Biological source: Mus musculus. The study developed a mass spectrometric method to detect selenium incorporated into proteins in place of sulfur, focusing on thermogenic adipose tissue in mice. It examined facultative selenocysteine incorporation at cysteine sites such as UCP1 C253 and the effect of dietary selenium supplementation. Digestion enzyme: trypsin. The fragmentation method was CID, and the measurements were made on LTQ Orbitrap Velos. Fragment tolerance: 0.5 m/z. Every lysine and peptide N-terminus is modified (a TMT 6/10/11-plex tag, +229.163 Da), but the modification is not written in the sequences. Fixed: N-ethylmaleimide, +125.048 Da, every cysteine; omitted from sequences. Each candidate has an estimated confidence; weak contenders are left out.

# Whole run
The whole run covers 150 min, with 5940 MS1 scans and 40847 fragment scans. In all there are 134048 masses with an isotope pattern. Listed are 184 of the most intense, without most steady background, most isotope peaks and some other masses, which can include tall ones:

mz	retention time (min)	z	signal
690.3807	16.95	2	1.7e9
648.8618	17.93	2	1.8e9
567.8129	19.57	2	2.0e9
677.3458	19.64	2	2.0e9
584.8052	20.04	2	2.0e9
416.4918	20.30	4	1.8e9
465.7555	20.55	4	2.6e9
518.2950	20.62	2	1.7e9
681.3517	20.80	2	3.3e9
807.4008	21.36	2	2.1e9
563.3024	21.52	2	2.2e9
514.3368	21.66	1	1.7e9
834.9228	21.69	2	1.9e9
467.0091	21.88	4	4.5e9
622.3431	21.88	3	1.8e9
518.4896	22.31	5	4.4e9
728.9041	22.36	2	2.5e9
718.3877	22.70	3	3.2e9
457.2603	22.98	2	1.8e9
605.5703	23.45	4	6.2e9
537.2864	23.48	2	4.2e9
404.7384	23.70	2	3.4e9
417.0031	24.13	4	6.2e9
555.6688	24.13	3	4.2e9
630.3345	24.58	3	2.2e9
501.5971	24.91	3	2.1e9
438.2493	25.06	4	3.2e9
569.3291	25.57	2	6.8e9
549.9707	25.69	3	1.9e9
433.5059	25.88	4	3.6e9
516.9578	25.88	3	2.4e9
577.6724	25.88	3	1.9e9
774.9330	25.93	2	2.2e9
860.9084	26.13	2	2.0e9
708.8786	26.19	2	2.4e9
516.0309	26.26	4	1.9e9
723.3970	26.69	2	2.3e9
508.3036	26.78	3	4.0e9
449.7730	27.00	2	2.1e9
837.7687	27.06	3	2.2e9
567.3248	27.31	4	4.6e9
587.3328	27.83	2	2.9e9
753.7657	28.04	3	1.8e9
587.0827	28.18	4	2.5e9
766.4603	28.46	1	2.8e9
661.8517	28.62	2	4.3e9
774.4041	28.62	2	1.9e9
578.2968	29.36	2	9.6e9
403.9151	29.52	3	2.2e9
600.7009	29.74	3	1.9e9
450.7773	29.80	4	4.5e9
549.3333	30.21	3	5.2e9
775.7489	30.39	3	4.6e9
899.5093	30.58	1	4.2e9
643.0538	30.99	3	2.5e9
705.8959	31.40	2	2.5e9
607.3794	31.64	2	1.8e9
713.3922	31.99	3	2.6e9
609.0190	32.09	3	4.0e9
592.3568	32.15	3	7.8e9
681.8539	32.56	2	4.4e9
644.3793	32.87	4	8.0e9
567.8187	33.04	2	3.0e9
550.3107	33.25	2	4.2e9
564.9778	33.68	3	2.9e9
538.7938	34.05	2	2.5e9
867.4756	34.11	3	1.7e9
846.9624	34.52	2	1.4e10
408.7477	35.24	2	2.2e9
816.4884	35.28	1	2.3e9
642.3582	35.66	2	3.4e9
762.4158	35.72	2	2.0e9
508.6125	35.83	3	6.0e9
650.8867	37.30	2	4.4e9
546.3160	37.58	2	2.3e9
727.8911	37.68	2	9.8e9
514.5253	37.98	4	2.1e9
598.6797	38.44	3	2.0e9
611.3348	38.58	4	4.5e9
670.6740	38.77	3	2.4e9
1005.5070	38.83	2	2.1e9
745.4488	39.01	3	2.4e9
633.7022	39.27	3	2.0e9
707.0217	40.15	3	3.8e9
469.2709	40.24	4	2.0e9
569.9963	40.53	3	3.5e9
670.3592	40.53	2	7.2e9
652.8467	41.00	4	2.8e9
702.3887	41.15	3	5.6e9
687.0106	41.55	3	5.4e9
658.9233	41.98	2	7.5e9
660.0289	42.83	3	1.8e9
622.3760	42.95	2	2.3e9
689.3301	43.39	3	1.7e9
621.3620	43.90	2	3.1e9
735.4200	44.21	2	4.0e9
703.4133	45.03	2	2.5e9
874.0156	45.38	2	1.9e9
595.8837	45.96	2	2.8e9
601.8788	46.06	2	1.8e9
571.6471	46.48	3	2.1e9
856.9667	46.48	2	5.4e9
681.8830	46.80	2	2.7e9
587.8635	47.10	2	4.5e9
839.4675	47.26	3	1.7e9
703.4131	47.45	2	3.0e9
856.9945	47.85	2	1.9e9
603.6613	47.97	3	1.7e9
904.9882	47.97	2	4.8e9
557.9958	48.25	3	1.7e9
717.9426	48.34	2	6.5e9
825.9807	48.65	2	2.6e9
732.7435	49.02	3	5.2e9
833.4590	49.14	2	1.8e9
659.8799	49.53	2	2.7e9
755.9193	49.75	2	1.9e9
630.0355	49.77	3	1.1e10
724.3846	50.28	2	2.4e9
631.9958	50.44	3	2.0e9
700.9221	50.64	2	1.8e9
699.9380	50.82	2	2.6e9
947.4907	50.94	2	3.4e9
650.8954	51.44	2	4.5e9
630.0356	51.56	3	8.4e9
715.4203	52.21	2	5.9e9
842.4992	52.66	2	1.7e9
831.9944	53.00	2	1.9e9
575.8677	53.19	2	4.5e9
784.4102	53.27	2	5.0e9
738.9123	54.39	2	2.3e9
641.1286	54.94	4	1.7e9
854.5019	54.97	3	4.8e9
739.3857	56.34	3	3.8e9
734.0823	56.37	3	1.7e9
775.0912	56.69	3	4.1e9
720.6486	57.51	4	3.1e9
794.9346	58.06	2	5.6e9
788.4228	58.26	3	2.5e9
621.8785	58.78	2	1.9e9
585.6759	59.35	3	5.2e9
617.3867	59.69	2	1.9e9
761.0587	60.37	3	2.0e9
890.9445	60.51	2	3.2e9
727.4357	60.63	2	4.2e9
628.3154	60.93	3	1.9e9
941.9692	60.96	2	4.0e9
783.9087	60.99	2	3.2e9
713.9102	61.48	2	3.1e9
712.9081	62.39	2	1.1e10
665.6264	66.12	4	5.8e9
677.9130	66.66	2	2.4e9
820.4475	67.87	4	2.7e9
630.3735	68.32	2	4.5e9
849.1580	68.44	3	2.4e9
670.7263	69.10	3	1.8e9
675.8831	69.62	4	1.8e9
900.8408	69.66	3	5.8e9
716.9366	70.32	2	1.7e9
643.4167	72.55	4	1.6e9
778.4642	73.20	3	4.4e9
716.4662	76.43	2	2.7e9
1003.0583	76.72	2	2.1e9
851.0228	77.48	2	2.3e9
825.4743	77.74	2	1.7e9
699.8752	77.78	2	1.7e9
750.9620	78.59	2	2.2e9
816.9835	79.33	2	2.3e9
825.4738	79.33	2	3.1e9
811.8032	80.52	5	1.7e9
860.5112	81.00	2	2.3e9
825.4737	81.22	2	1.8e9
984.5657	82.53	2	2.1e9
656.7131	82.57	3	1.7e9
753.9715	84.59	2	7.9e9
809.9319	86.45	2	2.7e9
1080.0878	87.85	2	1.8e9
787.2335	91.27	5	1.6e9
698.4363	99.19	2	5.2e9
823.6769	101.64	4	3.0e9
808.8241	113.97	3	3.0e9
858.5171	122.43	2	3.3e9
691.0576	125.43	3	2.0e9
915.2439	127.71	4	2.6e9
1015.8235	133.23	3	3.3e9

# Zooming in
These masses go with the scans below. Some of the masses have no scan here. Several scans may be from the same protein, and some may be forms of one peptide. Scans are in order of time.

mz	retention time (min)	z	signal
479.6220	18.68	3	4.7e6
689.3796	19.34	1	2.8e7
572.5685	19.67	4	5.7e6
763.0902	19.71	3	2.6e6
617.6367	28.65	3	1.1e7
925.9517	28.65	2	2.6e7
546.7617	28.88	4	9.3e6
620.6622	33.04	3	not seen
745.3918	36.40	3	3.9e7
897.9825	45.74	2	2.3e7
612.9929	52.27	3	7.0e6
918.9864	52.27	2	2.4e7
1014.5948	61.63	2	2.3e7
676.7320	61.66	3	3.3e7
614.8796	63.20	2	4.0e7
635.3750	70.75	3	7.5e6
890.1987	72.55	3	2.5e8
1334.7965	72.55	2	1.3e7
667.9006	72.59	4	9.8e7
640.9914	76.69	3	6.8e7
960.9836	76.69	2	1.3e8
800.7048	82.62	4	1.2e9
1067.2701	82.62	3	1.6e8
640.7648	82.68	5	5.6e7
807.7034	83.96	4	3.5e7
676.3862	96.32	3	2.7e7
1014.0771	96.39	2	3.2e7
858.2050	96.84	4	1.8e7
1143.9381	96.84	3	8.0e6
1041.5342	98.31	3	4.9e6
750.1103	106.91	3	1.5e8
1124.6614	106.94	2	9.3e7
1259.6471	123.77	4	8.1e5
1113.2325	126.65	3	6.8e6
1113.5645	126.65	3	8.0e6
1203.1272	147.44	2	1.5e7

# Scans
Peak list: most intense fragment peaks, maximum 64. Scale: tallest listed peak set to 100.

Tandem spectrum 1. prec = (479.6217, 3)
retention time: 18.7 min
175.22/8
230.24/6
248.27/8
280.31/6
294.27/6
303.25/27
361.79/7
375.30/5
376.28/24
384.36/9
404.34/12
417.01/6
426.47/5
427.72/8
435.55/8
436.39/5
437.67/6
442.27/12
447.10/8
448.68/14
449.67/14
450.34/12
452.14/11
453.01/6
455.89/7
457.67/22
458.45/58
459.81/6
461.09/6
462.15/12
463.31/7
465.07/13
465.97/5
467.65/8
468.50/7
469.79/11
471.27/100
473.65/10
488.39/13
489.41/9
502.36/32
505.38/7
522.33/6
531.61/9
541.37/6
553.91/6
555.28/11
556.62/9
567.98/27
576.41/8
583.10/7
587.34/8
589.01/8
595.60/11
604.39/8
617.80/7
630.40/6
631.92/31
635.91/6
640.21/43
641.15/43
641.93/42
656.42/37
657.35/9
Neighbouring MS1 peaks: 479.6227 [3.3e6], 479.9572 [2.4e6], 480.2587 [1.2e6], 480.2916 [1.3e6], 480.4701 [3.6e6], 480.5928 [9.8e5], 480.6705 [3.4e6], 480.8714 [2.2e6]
Annotated peaks: [(175.22, "y1 +R"), (303.25, "y2 +Q"), (630.40, "y5 +PVM"), (587.34, "b1 +K"), (404.34, "b3++ +YG"), (502.36, "b5++ +PV"), (567.98, "b6++ +M"), (631.92, "b7++ +Q"), (473.65, "p-H2O+++")]
Potential peptides:
#1 KYGPVMQR [80%]

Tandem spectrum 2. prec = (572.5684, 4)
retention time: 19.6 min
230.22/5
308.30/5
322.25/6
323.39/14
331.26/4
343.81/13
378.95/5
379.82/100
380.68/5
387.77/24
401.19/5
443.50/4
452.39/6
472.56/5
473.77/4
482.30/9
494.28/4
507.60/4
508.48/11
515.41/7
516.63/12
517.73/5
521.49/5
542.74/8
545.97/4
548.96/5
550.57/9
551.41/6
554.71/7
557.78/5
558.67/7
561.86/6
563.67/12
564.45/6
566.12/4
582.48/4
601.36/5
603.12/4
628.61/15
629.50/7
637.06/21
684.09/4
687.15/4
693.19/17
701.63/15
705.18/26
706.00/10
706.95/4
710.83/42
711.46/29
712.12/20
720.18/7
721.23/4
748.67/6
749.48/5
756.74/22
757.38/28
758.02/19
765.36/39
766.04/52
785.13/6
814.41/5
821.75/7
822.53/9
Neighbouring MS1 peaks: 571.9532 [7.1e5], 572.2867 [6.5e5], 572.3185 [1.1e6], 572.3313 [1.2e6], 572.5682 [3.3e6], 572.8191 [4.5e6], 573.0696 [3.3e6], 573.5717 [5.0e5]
Annotated peaks: [(323.39, "y3++ +IKR"), (387.77, "y4++ +E"), (516.63, "y6++ +QE"), (637.06, "y8++ +QL"), (701.63, "y9++ +E"), (765.36, "y10++ +Q"), (379.82, "b4++"), (508.48, "b6++ +QE"), (705.18, "b13+++"), (757.38, "b10++ or y4-NH3")]
Potential peptides:
#1 QREDQEQLQEEIKR [99%]

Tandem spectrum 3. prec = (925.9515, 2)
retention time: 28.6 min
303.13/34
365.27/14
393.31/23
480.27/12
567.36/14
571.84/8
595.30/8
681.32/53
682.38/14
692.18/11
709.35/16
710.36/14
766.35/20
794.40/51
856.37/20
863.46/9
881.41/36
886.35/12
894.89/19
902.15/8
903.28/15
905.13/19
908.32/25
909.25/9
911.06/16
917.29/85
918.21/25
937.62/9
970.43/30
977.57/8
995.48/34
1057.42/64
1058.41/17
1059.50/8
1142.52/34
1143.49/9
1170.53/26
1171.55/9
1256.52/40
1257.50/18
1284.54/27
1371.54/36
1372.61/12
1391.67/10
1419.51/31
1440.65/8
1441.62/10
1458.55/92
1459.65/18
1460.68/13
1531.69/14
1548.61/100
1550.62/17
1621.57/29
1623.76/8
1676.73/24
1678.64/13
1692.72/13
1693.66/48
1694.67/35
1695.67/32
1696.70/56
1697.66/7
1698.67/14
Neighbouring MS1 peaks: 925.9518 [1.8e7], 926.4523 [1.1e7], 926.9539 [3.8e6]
Annotated peaks: [(303.13, "y2 +QR"), (595.30, "y4 +YE"), (709.35, "y5 +N"), (856.37, "y6 +F"), (970.43, "y7 +N"), (1057.42, "y8 +S"), (1170.53, "y9 +L"), (1284.54, "y10 +N"), (1371.54, "y11 +S"), (1458.55, "y12 +S"), (393.31, "b1 +Y"), (480.27, "b2 +S"), (567.36, "b3 +S"), (681.32, "b4 +N"), (794.40, "b5 +L"), (881.41, "b6 +S"), (995.48, "b7 +N"), (1142.52, "b8 +F"), (571.84, "b8++"), (1256.52, "b9 +N"), (1419.51, "b10 +Y"), (1548.61, "b11 +E"), (1676.73, "b12 +Q"), (692.18, "y5-NH3"), (1440.65, "y12-H2O"), (1441.62, "y12-NH3"), (863.46, "b6-H2O"), (1531.69, "b11-NH3"), (365.27, "a1"), (766.35, "a5"), (1391.67, "a10"), (917.29, "p-H2O++"), (682.38, "b4 iso1"), (1058.41, "y8 iso1"), (1143.49, "b8 iso1"), (1171.55, "y9 iso1"), (1257.50, "b9 iso1"), (1372.61, "y11 iso1"), (1459.65, "y12 iso1")]
Potential peptides:
#1 YSSNLSNFNYEQR [99%]

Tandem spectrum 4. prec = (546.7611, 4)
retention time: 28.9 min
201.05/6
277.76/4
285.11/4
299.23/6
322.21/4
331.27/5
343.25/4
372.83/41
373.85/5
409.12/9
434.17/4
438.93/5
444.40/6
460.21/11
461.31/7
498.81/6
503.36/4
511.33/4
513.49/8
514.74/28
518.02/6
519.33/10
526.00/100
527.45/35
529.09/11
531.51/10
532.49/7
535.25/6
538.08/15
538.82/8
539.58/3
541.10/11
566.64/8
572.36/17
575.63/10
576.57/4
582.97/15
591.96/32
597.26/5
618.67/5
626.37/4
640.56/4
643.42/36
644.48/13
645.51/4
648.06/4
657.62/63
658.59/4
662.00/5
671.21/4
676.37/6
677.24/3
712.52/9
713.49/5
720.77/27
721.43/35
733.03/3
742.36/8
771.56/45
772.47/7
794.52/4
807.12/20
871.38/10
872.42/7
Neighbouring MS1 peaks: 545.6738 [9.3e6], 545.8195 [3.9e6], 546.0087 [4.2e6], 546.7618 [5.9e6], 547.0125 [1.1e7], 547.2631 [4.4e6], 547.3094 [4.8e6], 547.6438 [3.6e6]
Annotated peaks: [(331.27, "y3 +GVR"), (460.21, "y4 +E"), (597.26, "y5 +H"), (372.83, "y6++ +F"), (498.81, "y8++ +HD"), (527.45, "y9++ +G"), (591.96, "y10++ +E"), (657.62, "y11++ +M"), (771.56, "y12++ +C"), (514.74, "y12+++"), (807.12, "y13++ +A"), (343.25, "b1 +I"), (444.40, "b2 +T"), (572.36, "b3 +Q"), (643.42, "b4 +A"), (871.38, "b5 +C"), (720.77, "b10++"), (794.52, "b11++ +F"), (582.97, "y10-H2O++"), (626.37, "b4-NH3"), (644.48, "b4 iso1"), (872.42, "b5 iso1")]
Potential peptides:
#1 ITQACMEGHDFHEGVR [99%]

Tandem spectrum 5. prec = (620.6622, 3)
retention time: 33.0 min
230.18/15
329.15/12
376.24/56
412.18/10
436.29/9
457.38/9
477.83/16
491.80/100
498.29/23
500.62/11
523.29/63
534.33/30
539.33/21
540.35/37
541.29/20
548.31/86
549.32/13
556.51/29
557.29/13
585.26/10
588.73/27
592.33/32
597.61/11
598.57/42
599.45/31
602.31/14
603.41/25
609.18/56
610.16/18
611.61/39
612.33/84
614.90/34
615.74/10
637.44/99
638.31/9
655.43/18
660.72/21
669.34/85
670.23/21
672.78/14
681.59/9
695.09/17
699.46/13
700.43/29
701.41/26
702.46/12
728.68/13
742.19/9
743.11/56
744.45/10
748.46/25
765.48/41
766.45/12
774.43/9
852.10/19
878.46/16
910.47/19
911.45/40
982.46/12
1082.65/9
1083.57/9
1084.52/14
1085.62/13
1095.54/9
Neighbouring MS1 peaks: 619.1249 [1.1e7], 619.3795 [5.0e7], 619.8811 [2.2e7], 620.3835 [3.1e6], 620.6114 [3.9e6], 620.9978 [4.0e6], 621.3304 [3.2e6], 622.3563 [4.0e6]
Annotated peaks: [(376.24, "y1 +K"), (523.29, "y2 +F"), (637.44, "y3 +N"), (765.48, "y4 +Q"), (878.46, "y5 +L"), (498.29, "b2 +MH"), (982.46, "b5 +QCQ"), (491.80, "b5++"), (1095.54, "b6 +L"), (548.31, "b6++"), (612.33, "b7++ +Q"), (669.34, "b8++ +N"), (743.11, "b9++ +F"), (748.46, "y4-NH3"), (539.33, "b6-H2O++"), (603.41, "b7-H2O++"), (614.90, "p-H2O+++"), (638.31, "y3 iso1"), (766.45, "y4 iso1")]
Potential peptides:
#1 MHQCQLQNFK [99%]

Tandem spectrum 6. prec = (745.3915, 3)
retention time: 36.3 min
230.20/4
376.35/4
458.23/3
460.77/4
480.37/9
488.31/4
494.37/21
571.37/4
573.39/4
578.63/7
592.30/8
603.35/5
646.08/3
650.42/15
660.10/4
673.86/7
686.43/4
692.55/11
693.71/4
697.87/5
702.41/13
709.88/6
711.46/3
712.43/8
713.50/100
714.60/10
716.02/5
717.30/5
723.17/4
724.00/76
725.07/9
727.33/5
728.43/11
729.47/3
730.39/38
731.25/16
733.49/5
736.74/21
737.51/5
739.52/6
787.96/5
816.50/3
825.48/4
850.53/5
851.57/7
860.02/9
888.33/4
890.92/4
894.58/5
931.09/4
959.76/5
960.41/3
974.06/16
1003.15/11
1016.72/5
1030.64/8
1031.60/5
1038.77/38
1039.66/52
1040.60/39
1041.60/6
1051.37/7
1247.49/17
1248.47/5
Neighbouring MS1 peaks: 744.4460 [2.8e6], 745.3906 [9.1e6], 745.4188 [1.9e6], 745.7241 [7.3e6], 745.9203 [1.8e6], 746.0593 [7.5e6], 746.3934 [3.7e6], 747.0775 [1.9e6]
Annotated peaks: [(603.35, "y4"), (888.33, "y6 +CG"), (1051.37, "y7 +Y"), (1247.49, "y9 +PV"), (931.09, "y13++"), (650.42, "y14+++ +S"), (494.37, "b6++"), (592.30, "b8++ +PV"), (673.86, "b9++ +Y"), (787.96, "b10++ +C"), (816.50, "b11++ +G"), (860.02, "b12++ +S"), (974.06, "b13++ +C"), (1030.64, "b14++ +L"), (1248.47, "y9 iso1")]
Potential peptides:
#1 GSGAQKPVYCGSCLR [90%]

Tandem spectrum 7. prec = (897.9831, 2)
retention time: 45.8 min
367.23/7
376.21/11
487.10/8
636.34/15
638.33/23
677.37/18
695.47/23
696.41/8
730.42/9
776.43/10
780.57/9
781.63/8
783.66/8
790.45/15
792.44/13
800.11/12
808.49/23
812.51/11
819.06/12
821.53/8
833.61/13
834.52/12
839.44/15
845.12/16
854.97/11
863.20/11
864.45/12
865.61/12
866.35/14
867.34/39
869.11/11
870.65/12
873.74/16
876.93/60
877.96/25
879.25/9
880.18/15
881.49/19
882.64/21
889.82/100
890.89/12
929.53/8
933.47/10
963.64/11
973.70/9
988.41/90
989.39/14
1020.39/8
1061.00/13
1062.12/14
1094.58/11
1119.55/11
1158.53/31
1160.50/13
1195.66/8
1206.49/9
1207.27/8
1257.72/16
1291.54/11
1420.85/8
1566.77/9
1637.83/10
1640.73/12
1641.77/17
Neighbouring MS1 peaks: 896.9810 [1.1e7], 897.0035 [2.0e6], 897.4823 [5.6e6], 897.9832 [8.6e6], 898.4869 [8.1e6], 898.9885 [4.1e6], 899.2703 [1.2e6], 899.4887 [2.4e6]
Annotated peaks: [(376.21, "y1 +K"), (636.34, "y3 +ME"), (487.10, "b2 +QE"), (889.82, "p-NH3++")]
Potential peptides:
#1 QETNMVNLMEK [40%]

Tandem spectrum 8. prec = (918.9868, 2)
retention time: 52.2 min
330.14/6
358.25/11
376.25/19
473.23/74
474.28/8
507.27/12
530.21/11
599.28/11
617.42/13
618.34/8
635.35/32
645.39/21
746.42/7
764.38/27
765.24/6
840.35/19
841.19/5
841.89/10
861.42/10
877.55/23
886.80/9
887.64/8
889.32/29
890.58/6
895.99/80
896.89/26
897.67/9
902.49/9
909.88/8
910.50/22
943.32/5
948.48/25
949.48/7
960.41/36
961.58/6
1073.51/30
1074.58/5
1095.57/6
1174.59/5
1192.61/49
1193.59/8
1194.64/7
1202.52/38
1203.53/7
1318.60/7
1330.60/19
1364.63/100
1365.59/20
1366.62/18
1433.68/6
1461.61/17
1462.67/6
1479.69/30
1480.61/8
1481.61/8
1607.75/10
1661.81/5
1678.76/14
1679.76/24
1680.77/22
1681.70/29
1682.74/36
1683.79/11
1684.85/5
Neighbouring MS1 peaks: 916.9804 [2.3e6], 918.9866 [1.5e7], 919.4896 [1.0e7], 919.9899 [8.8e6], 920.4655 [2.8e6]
Annotated peaks: [(376.25, "y1 +K"), (507.27, "y2 +M"), (635.35, "y3 +Q"), (764.38, "y4 +E"), (877.55, "y5 +I"), (948.48, "y6 +A"), (1095.57, "y7 +F"), (1192.61, "y8 +P"), (1364.63, "y10 +GS[+27.9949]"), (1479.69, "y11 +D"), (473.23, "b2 +QD"), (530.21, "b3 +G"), (889.32, "b6 +S[+27.9949]PF"), (960.41, "b7 +A"), (1073.51, "b8 +I"), (1202.52, "b9 +E"), (1330.60, "b10 +Q"), (1461.61, "b11 +M"), (617.42, "y3-H2O"), (746.42, "y4-H2O"), (943.32, "b7-NH3"), (330.14, "a1"), (861.42, "a6"), (1433.68, "a11"), (358.25, "b1 or y1-H2O"), (645.39, "b4 or y9-H2O++"), (909.88, "p-H2O++"), (474.28, "b2 iso1"), (765.24, "y4 iso1"), (949.48, "y6 iso1"), (961.58, "b7 iso1"), (1074.58, "b8 iso1"), (1193.59, "y8 iso1"), (1203.53, "b9 iso1"), (1365.59, "y10 iso1"), (1480.61, "y11 iso1")]
Potential peptides:
#1 QDGS[+27.9949]PFAIEQMK [90%]

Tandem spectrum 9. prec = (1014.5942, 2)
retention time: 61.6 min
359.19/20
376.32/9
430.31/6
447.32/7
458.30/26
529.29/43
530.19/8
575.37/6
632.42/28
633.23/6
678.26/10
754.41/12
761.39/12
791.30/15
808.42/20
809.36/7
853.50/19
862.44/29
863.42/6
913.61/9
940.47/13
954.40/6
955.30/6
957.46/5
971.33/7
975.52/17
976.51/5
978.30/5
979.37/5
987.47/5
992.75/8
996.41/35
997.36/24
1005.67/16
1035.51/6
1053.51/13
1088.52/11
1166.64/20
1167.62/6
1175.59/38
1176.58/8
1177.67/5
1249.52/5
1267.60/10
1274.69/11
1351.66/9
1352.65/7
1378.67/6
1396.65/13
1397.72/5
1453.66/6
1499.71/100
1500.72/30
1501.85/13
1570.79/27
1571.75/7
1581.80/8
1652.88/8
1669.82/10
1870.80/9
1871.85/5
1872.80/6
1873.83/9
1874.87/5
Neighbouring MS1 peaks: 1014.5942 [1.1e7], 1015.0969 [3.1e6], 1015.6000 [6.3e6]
Annotated peaks: [(376.32, "y1 +K"), (447.32, "y2 +A"), (575.37, "y4 +GA"), (632.42, "y5 +G"), (761.39, "y6 +E"), (862.44, "y7 +T"), (975.52, "y8 +L"), (1088.52, "y9 +L"), (1175.59, "y10 +S"), (1274.69, "y11 +V"), (1499.71, "y13 +PQ"), (1570.79, "y14 +A"), (1669.82, "y15 +V"), (359.19, "b1 +E"), (458.30, "b2 +V"), (529.29, "b3 +A"), (754.41, "b5 +PQ"), (853.50, "b6 +V"), (940.47, "b7 +S"), (1053.51, "b8 +L"), (1166.64, "b9 +L"), (1267.60, "b10 +T"), (1396.65, "b11 +E"), (1453.66, "b12 +G"), (1581.80, "b14 +GA"), (1652.88, "b15 +A"), (957.46, "y8-H2O"), (1035.51, "b8-H2O"), (1378.67, "b11-H2O"), (1005.67, "p-H2O++"), (530.19, "b3 iso1"), (633.23, "y5 iso1"), (863.42, "y7 iso1"), (976.51, "y8 iso1"), (1167.62, "b9 iso1"), (1176.58, "y10 iso1"), (1397.72, "b11 iso1"), (1500.72, "y13 iso1"), (1571.75, "y14 iso1")]
Potential peptides:
#1 EVAPQVSLLTEGGAAK [99%]

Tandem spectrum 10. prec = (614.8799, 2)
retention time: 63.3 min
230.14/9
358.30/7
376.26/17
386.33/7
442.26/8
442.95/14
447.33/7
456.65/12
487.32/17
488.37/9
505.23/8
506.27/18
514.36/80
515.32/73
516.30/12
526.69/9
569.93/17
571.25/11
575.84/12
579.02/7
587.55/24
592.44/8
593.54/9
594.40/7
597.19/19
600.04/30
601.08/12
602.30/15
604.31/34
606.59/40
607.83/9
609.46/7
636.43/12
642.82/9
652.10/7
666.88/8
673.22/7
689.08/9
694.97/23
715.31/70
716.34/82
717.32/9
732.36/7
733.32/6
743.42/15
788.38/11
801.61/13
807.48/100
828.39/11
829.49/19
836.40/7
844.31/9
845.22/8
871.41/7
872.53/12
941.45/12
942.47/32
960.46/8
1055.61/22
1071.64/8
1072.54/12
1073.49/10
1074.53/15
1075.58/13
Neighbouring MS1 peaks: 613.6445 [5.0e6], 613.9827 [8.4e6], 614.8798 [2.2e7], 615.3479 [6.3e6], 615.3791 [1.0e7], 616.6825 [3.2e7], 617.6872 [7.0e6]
Annotated peaks: [(514.36, "y4"), (871.41, "y7 +ELD"), (358.30, "b1 +Q"), (487.32, "b2 +E"), (600.04, "b3 +L"), (715.31, "b4 +D"), (828.39, "b5 +L"), (941.45, "b6 +L"), (601.08, "b3 iso1")]
Potential peptides:
#1 QELDLLLR [55%]
#2 QELDLILR [10%]
These differ only by I and L, which have the same mass.

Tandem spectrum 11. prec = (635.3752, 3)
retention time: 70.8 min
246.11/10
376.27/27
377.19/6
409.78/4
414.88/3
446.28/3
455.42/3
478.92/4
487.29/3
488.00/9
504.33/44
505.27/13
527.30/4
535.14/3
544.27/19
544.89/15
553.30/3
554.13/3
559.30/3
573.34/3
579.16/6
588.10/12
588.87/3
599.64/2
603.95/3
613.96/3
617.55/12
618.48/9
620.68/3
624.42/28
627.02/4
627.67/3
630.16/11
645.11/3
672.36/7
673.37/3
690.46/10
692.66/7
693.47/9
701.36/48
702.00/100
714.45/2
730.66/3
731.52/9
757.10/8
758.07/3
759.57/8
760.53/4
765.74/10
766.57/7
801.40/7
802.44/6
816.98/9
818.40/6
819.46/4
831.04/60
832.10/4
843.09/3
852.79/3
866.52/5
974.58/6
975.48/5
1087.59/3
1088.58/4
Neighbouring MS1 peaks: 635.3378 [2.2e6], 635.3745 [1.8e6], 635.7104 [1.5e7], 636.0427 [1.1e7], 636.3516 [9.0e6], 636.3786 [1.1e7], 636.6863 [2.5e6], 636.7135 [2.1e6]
Annotated peaks: [(376.27, "y1 +K"), (504.33, "y2 +Q"), (617.55, "y3 +L"), (730.66, "y4 +L"), (588.10, "b10++"), (701.36, "b12++ +LL"), (377.19, "y1 iso1"), (505.27, "y2 iso1")]
Potential peptides:
#1 AGQMANTLSALLQK [60%]

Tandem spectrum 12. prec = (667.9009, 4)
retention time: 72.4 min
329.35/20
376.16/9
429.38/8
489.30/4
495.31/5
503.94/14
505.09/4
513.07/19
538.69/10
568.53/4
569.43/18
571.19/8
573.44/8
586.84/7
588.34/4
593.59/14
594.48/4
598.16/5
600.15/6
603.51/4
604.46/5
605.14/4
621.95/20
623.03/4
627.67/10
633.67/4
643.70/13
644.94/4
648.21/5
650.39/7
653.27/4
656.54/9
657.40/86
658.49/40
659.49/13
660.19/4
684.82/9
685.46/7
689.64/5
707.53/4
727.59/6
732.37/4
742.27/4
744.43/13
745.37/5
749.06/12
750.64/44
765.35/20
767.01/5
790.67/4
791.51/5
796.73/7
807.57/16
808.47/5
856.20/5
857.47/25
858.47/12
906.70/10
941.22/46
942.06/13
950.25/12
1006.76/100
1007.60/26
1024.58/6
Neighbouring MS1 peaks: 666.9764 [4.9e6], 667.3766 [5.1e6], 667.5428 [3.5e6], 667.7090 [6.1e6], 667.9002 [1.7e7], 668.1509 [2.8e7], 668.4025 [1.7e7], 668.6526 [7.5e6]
Annotated peaks: [(376.16, "y1 +K"), (489.30, "y2 +L"), (657.40, "y4 +PA"), (329.35, "y4++"), (906.70, "y13++"), (744.43, "b5"), (857.47, "b6 +I"), (684.82, "b9++ +PGK"), (750.64, "b10++ +M"), (856.20, "b12++ +PN"), (950.25, "b14++ +ST"), (1006.76, "b15++ +I"), (941.22, "b14-H2O++"), (658.49, "y4 iso1"), (745.37, "b5 iso1"), (858.47, "b6 iso1")]
Potential peptides:
#1 GQLTDIPGKMPNSTIPALK [99%]

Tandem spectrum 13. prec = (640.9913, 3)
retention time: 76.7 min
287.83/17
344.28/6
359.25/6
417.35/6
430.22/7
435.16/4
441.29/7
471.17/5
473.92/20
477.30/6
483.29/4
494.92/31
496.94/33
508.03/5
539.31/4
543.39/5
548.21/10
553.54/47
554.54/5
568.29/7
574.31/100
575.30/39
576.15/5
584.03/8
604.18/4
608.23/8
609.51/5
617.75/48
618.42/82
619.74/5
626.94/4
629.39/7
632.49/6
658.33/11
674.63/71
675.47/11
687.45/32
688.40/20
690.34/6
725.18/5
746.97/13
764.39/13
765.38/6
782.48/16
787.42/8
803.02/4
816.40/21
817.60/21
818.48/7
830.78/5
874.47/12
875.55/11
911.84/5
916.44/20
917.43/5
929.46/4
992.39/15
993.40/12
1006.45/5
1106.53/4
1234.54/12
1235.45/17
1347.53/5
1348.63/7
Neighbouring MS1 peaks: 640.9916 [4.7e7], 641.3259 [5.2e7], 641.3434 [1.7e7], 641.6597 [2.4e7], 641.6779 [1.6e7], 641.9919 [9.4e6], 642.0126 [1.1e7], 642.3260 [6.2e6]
Annotated peaks: [(477.30, "y4"), (574.31, "y5 +P"), (287.83, "y5++"), (687.45, "y6 +L"), (344.28, "y6++"), (816.40, "y7 +E"), (929.46, "y8 +L"), (764.39, "b4"), (992.39, "b5 +C"), (496.94, "b5++"), (553.54, "b6++ +L"), (1234.54, "b7 +E"), (617.75, "b7++"), (1347.53, "b8 +L"), (674.63, "b8++"), (575.30, "y5 iso1"), (765.38, "b4 iso1")]
Potential peptides:
#1 MFQQCLELPSQSR [99%]

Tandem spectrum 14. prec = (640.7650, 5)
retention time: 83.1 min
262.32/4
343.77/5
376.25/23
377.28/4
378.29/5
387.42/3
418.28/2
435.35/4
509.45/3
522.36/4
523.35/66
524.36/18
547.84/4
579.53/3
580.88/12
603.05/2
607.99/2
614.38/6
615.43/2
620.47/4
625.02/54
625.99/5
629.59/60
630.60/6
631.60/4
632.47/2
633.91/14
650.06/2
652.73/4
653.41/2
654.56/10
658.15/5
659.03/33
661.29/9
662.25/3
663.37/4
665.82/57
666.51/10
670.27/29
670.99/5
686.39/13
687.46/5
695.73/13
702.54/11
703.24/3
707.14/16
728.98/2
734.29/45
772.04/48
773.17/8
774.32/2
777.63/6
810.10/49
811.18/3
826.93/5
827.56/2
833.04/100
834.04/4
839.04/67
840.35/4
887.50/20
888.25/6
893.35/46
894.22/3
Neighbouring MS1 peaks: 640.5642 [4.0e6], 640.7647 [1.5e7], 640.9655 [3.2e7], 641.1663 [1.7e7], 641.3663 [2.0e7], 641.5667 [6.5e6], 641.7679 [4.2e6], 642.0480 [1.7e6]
Annotated peaks: [(376.25, "y1 +K"), (523.35, "y2 +F"), (686.39, "y3 +Y"), (887.50, "y5 +NS"), (580.88, "b9+++"), (695.73, "b12+++ +TDE"), (734.29, "b13+++ +D"), (839.04, "b16+++ +LNS"), (893.35, "b17+++ +Y"), (810.10, "b15+++ or y17+++"), (377.28, "y1 iso1"), (524.36, "y2 iso1"), (687.46, "y3 iso1")]
Potential peptides:
#1 WKPANLKDVTDEDLNSYFK [99%]

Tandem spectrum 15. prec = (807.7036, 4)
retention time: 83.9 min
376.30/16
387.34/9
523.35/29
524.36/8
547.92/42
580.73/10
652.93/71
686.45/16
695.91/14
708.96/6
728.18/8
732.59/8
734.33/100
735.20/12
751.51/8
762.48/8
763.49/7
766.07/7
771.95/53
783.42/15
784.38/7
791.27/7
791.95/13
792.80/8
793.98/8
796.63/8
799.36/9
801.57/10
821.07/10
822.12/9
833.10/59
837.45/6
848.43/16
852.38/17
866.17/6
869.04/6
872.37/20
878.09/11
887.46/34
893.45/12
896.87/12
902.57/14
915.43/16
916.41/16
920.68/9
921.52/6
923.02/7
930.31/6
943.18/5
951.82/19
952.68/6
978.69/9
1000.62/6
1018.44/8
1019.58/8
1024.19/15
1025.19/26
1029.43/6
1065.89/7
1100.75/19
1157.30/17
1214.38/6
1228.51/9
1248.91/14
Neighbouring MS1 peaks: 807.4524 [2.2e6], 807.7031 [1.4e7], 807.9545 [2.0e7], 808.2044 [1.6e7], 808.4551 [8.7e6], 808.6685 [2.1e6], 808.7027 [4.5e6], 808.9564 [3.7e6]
Relative to scan 14, this peptide measures about 28.00 Da heavier. The peaks in common include that scan's b12+++, b13+++, y1, y2 and y3. Moved by the same mass, divided by the ion's charge: that scan's b16+++ to 848.43, y5 to 915.43.
Annotated peaks: [(376.30, "y1 +K"), (523.35, "y2 +F"), (686.45, "y3 +Y"), (801.57, "y4 +S[+27.9949]"), (915.43, "y5 +N"), (1228.51, "y17++"), (387.34, "b2++ +WK"), (821.07, "b8++"), (978.69, "b11++ +VTD"), (652.93, "b11+++"), (695.91, "b12+++ +E"), (1100.75, "b13++ +D"), (734.33, "b13+++"), (1157.30, "b14++ +L"), (771.95, "b14+++"), (1214.38, "b15++ +N"), (848.43, "b16+++ +S[+27.9949]"), (951.82, "b18+++ +YF"), (783.42, "y4-H2O"), (852.38, "y12++ or b3-H2O"), (524.36, "y2 iso1")]
Potential peptides:
#1 WKPANLKDVTDEDLNS[+27.9949]YFK [90%]

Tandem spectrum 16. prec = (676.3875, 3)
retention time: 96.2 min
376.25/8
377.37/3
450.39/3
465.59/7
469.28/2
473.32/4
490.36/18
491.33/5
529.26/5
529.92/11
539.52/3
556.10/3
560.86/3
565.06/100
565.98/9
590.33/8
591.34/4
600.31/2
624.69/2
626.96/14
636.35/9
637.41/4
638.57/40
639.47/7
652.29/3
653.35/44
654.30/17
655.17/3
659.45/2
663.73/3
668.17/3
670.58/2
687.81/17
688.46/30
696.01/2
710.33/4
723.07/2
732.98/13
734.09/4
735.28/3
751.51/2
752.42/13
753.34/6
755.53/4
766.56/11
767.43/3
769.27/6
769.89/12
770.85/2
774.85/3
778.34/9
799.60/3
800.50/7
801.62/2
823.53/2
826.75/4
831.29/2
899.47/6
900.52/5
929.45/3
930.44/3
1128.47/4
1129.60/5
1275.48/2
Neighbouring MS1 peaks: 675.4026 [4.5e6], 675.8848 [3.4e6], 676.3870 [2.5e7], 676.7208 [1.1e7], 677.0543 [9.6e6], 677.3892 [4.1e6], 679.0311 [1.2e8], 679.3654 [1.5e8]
Annotated peaks: [(376.25, "y1 +K"), (490.36, "y2 +N"), (653.35, "y3 +Y"), (752.42, "y4 +V"), (899.47, "y5 +F"), (590.33, "b3 +NVF"), (800.50, "b5 +PL"), (929.45, "b6 +E"), (529.26, "b7++ +Q"), (565.06, "b8++ +A"), (638.57, "b9++ +F"), (687.81, "b10++ +V"), (769.89, "b11++ +Y"), (473.32, "y2-NH3"), (636.35, "y3-NH3"), (377.37, "y1 iso1"), (491.33, "y2 iso1"), (591.34, "b3 iso1"), (637.41, "y3-NH3 iso1"), (654.30, "y3 iso1"), (753.34, "y4 iso1"), (801.62, "b5 iso1")]
Potential peptides:
#1 NVFPLEQAFVYNK [99%]

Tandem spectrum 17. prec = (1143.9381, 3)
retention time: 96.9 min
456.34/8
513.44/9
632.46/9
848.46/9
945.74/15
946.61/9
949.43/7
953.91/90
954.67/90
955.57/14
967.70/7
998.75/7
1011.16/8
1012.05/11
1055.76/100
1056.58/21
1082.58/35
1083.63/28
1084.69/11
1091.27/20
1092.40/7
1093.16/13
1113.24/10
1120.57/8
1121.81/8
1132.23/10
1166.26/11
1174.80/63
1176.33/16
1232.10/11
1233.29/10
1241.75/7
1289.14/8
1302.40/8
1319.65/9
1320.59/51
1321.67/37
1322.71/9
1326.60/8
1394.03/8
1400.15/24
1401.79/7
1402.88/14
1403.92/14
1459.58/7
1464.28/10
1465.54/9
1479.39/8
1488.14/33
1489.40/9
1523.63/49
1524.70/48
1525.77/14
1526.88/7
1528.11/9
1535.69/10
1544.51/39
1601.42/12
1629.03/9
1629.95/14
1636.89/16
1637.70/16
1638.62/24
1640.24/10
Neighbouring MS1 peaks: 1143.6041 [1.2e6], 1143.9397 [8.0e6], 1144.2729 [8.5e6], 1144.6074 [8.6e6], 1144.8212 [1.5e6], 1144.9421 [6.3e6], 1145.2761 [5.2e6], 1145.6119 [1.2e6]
Annotated peaks: [(848.46, "y5"), (949.43, "y6 +T"), (1320.59, "y10"), (953.91, "y14++"), (1093.16, "y16++ +YD"), (1174.80, "y17++ +Y"), (1289.14, "y19++ +ID"), (1402.88, "y20++ +C"), (1459.58, "y21++ +L"), (1488.14, "y22++ +G"), (1544.51, "y23++ +I"), (456.34, "b2 +LI"), (513.44, "b3 +G"), (1082.58, "b7"), (1523.63, "b10 +YYD"), (1055.76, "b14++"), (1400.15, "b21++"), (1528.11, "b23++ +QQ"), (1132.23, "b16-H2O++"), (632.46, "y3 or y9++"), (1232.10, "y18++ or b18-H2O++"), (1083.63, "b7 iso1"), (1321.67, "y10 iso1"), (1524.70, "b10 iso1")]
Potential peptides:
#1 LIGLCIDYYDGGKDGNSLTSEQQK [99%]

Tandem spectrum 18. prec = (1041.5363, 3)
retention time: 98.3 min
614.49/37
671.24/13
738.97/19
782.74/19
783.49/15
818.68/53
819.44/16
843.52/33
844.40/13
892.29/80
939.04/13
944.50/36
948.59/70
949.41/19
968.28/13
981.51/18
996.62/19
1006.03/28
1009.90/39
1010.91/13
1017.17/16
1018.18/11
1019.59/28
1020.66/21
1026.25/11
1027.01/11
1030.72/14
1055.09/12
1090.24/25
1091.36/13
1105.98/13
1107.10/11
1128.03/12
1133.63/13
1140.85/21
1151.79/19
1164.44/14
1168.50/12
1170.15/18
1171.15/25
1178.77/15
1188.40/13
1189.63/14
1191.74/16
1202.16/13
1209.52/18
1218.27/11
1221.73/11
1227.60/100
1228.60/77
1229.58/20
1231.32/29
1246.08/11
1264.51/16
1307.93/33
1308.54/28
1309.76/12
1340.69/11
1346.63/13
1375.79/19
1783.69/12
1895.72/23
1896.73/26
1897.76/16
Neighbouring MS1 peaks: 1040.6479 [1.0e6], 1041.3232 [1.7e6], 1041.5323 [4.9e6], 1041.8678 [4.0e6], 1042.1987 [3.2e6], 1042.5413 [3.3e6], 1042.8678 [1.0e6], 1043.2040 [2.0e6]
Annotated peaks: [(843.52, "y5"), (944.50, "y6 +T"), (1227.60, "y9 +PGE"), (614.49, "y9++"), (1340.69, "y10 +L"), (782.74, "b11++"), (818.68, "b12++ +A"), (892.29, "b13++ +F"), (1895.72, "b14 +L"), (1090.24, "b17++ +PGE"), (1140.85, "b18++ +T"), (1209.52, "y9-H2O"), (948.59, "b14++ or b6"), (844.40, "y5 iso1"), (1228.60, "y9 iso1"), (1896.73, "b14 iso1")]
Potential peptides:
#1 QLENAYTESACAFLPGETPQIEK [90%]

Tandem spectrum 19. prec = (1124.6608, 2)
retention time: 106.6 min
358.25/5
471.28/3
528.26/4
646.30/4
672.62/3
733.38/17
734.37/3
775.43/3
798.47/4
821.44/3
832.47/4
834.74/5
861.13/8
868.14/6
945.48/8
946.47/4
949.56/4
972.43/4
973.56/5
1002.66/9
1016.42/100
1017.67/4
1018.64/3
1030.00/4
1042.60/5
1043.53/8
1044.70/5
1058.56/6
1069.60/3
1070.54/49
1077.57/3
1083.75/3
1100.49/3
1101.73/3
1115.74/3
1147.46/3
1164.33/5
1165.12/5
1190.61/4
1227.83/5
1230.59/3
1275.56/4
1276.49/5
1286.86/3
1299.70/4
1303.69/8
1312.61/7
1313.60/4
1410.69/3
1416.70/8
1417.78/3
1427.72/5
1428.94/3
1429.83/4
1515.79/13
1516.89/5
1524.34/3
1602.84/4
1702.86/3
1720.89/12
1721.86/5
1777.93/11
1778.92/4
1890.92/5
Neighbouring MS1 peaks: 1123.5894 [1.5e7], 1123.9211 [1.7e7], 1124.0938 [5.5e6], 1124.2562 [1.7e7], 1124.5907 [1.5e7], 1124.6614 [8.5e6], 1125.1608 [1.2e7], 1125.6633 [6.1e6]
Annotated peaks: [(646.30, "y6"), (733.38, "y7 +S"), (832.47, "y8 +V"), (945.48, "y9 +L"), (1058.56, "y10 +I"), (1299.70, "y12 +QI"), (1427.72, "y13 +Q"), (1720.89, "y16 +PPV"), (861.13, "y16++"), (1777.93, "y17 +G"), (1890.92, "y18 +L"), (358.25, "b1 +Q"), (471.28, "b2 +L"), (528.26, "b3 +G"), (821.44, "b6 +PPV"), (949.56, "b7 +Q"), (1077.57, "b8 +Q"), (1190.61, "b9 +I"), (1303.69, "b10 +I"), (1416.70, "b11 +L"), (1515.79, "b12 +V"), (1602.84, "b13 +S"), (1410.69, "y13-NH3"), (1702.86, "y16-H2O"), (1115.74, "p-H2O++"), (734.37, "y7 iso1"), (946.47, "y9 iso1"), (1417.78, "b11 iso1"), (1516.89, "b12 iso1"), (1721.86, "y16 iso1"), (1778.92, "y17 iso1")]
Potential peptides:
#1 QLGPPVQQIILVSPMGVSR [99%]

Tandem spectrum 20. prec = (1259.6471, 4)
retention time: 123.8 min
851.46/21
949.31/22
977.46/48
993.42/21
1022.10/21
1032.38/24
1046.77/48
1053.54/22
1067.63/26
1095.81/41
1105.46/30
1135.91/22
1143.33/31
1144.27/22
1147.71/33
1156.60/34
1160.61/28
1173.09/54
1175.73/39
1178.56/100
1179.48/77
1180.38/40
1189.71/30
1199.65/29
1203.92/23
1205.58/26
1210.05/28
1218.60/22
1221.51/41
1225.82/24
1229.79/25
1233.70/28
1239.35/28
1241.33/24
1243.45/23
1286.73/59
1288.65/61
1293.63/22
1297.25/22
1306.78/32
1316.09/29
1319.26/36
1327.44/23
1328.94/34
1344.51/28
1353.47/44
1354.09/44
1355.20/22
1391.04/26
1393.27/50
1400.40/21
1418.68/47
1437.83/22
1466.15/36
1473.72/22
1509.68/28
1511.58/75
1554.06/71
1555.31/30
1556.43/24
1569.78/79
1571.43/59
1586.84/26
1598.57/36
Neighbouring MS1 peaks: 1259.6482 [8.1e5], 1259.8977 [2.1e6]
Annotated peaks: [(977.46, "y7"), (1205.58, "y9 +DI"), (1586.84, "y12 +M[+15.9949]YA"), (1400.40, "y21++"), (1466.15, "y22++ +M"), (1286.73, "y31+++"), (851.46, "b6"), (1178.56, "b9 +DVL"), (1175.73, "b20++"), (1327.44, "b23++ +TSD"), (1569.78, "b25++ +QK"), (1511.58, "b38+++"), (1160.61, "b9-H2O"), (1179.48, "b9 iso1")]
Potential peptides:
#1 HSNALVDVLPPEADSSIMMLTSDQKPDVM[+15.9949]YADIGGMDIQK [60%]
#2 HSNALVDVLPPEADSSIMMLTSDQKPDVMYADIGGM[+15.9949]DIQK [30%]
Same sequence; the site is what is uncertain.

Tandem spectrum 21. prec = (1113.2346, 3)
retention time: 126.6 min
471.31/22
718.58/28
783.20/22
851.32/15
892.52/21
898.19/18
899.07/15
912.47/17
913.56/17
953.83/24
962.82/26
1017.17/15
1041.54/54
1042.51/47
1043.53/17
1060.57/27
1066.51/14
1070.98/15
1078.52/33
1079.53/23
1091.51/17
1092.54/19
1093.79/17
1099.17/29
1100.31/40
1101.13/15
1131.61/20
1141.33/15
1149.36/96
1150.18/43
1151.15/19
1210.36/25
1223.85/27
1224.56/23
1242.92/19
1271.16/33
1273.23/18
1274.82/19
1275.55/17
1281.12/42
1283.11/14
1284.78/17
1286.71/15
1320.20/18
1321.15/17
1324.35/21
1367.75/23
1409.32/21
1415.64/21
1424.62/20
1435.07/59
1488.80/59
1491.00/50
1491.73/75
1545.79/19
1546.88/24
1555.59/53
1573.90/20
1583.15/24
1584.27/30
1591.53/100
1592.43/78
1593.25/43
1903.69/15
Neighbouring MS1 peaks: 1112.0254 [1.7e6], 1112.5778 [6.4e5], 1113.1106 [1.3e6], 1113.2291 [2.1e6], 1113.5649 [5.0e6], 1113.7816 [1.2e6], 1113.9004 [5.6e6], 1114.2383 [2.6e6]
Annotated peaks: [(892.52, "y8"), (1078.52, "y9 +W"), (718.58, "y10++ +K"), (783.20, "y11++ +E"), (898.19, "y13++ +TE"), (962.82, "y14++ +E"), (1100.31, "y16++ +FE"), (1149.36, "y17++ +P"), (1320.20, "y20++ +VNE"), (1491.00, "y22++ +LC"), (471.31, "b2 +QL"), (912.47, "b5 +CVN"), (1041.54, "b6 +E"), (1223.85, "b15++"), (1060.57, "y9-H2O"), (1546.88, "y11-H2O"), (1091.51, "y16-H2O++"), (1079.53, "y9 iso1")]
Potential peptides:
#1 QLCVNEPFEETEEKWLSSLESTR [99%]

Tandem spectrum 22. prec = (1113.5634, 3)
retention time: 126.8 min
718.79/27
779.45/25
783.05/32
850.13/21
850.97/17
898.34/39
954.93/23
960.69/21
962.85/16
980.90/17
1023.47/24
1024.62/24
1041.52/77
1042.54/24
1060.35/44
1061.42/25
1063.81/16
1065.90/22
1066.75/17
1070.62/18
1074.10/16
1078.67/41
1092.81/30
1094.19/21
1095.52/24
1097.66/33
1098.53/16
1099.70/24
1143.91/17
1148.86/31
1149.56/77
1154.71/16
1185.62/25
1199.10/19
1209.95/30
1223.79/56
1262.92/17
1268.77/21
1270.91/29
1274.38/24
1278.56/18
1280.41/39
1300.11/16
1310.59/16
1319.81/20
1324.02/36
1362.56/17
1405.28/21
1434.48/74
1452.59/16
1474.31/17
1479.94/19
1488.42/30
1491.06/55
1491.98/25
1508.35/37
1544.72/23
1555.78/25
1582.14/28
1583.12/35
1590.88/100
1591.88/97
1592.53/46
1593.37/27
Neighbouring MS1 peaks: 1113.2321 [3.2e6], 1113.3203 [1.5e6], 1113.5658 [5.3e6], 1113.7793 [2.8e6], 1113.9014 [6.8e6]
Annotated peaks: [(779.45, "y7"), (1078.67, "y9 +WL"), (783.05, "y11++ +EK"), (898.34, "y13++ +TE"), (962.85, "y14++ +E"), (1149.56, "y17++ +PFE"), (1270.91, "y19++ +NE"), (1434.48, "y21++ +CV"), (1491.06, "y22++ +L"), (1041.52, "b6"), (1223.79, "b15++"), (1280.41, "b16++ +L"), (1324.02, "b17++ +S"), (1488.42, "b20++ +SLE"), (1582.14, "b22++ +ST"), (1023.47, "b6-H2O"), (1042.54, "b6 iso1")]
Potential peptides:
#1 QLCVNEPFEETEEKWLSSLESTR as its M+1 isotope [60%]
#2 Q[+0.9840]LCVNEPFEETEEKWLSSLESTR [20%]
#3 QLCVN[+0.9840]EPFEETEEKWLSSLESTR [15%]
The 1 Da shift has two readings: isotope or deamidation.

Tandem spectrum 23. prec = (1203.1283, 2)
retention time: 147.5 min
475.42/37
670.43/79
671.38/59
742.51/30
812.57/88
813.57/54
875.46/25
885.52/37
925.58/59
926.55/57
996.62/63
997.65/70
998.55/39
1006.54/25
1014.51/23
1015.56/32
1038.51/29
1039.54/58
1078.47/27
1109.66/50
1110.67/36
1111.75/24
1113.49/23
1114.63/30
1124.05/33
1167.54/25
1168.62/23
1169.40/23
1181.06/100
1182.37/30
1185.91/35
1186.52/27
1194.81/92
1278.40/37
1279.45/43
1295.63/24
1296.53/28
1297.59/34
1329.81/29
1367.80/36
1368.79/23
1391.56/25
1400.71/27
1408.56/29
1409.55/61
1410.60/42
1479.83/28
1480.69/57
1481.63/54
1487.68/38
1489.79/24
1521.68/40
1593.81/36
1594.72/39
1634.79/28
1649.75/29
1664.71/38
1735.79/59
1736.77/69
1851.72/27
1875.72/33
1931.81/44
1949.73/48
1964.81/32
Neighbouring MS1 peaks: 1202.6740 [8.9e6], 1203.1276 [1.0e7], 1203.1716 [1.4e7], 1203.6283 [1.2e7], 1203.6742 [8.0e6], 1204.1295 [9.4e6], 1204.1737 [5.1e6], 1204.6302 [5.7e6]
Annotated peaks: [(885.52, "y7"), (1014.51, "y8 +E"), (1113.49, "y9 +V"), (1006.54, "b6"), (1391.56, "b10")]
Potential peptides:
#1 INSCFSANTVEQIIENLR [60%]

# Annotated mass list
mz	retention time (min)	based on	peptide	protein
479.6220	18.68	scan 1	KYGPVMQR (uncertain)	Nckap1, if the peptide is right
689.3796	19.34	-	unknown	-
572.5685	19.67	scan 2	QREDQEQLQEEIKR	Akap9
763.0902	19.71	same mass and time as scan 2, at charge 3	QREDQEQLQEEIKR	Akap9
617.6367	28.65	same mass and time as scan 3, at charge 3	YSSNLSNFNYEQR	a variant or close relative of Api5
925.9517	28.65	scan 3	YSSNLSNFNYEQR	a variant or close relative of Api5
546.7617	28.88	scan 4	ITQACMEGHDFHEGVR	Hibch
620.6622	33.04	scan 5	MHQCQLQNFK	a variant or close relative of Akap9
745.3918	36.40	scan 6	GSGAQKPVYCGSCLR	Akap9
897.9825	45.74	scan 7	QETNMVNLMEK (only a guess)	Akap9, if the peptide is right
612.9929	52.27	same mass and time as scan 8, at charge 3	QDGS[+27.9949]PFAIEQMK	Hibch
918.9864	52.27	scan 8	QDGS[+27.9949]PFAIEQMK	Hibch
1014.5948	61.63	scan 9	EVAPQVSLLTEGGAAK	Akap13
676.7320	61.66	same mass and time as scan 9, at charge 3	EVAPQVSLLTEGGAAK	Akap13
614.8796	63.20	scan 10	QELDLLLR (uncertain)	Naglu, if the peptide is right
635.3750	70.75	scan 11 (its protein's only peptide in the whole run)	AGQMANTLSALLQK (uncertain)	UPF0764 protein C16orf89 homolog (Q3UST5), if the peptide is right (rests on one peptide)
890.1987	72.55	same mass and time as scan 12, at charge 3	GQLTDIPGKMPNSTIPALK	Lpcat3
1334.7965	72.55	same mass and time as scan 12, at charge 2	GQLTDIPGKMPNSTIPALK	Lpcat3
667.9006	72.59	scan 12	GQLTDIPGKMPNSTIPALK	Lpcat3
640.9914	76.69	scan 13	MFQQCLELPSQSR	Nckap1
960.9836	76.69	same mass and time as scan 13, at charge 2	MFQQCLELPSQSR	Nckap1
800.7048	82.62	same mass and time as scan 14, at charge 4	WKPANLKDVTDEDLNSYFK	Hibch
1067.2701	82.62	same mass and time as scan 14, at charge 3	WKPANLKDVTDEDLNSYFK	Hibch
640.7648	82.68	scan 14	WKPANLKDVTDEDLNSYFK	Hibch
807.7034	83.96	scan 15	WKPANLKDVTDEDLNS[+27.9949]YFK	Hibch
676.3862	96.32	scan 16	NVFPLEQAFVYNK	Naglu
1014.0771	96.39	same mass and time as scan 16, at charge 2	NVFPLEQAFVYNK	Naglu
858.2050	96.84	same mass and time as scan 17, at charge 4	LIGLCIDYYDGGKDGNSLTSEQQK	Lpcat3
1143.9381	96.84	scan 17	LIGLCIDYYDGGKDGNSLTSEQQK	Lpcat3
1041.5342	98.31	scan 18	QLENAYTESACAFLPGETPQIEK	Akap13
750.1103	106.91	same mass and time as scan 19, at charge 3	QLGPPVQQIILVSPMGVSR	Uso1
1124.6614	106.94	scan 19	QLGPPVQQIILVSPMGVSR	Uso1
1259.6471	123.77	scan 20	HSNALVDVLPPEADSSIMMLTSDQKPDVM[+15.9949]YADIGGMDIQK (site uncertain)	Psmc4
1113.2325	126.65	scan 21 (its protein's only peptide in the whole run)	QLCVNEPFEETEEKWLSSLESTR	Mtmr10 (rests on one peptide)
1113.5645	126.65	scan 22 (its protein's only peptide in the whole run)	QLCVNEPFEETEEKWLSSLESTR as its M+1 isotope (uncertain)	Mtmr10 (rests on one peptide)
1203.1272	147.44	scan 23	INSCFSANTVEQIIENLR (uncertain)	Hibch, if the peptide is right

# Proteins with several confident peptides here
- Scans 2, 5 and 6: 3 peptides of A-kinase anchor protein 9 (Akap9, Q70FJ1) or of its close relatives. Scan 7 may belong here too.
- Scans 4, 8, 14 and 15: 3 peptides of 3-hydroxyisobutyryl-CoA hydrolase, mitochondrial (Hibch, Q8QZS1). These scans cover residues 285-296, 331-346 and 358-376 of its 385 residues. Scan 23 may belong here too.
- Scans 9 and 18: 2 peptides of A-kinase anchor protein 13 (Akap13, E9Q394). These scans cover residues 983-998 and 1258-1280 of its 2776 residues.
- Scans 12 and 17: 2 peptides of Lysophospholipid acyltransferase 5 (Lpcat3, Q91V01). These scans cover residues 152-175 and 214-232 of its 487 residues.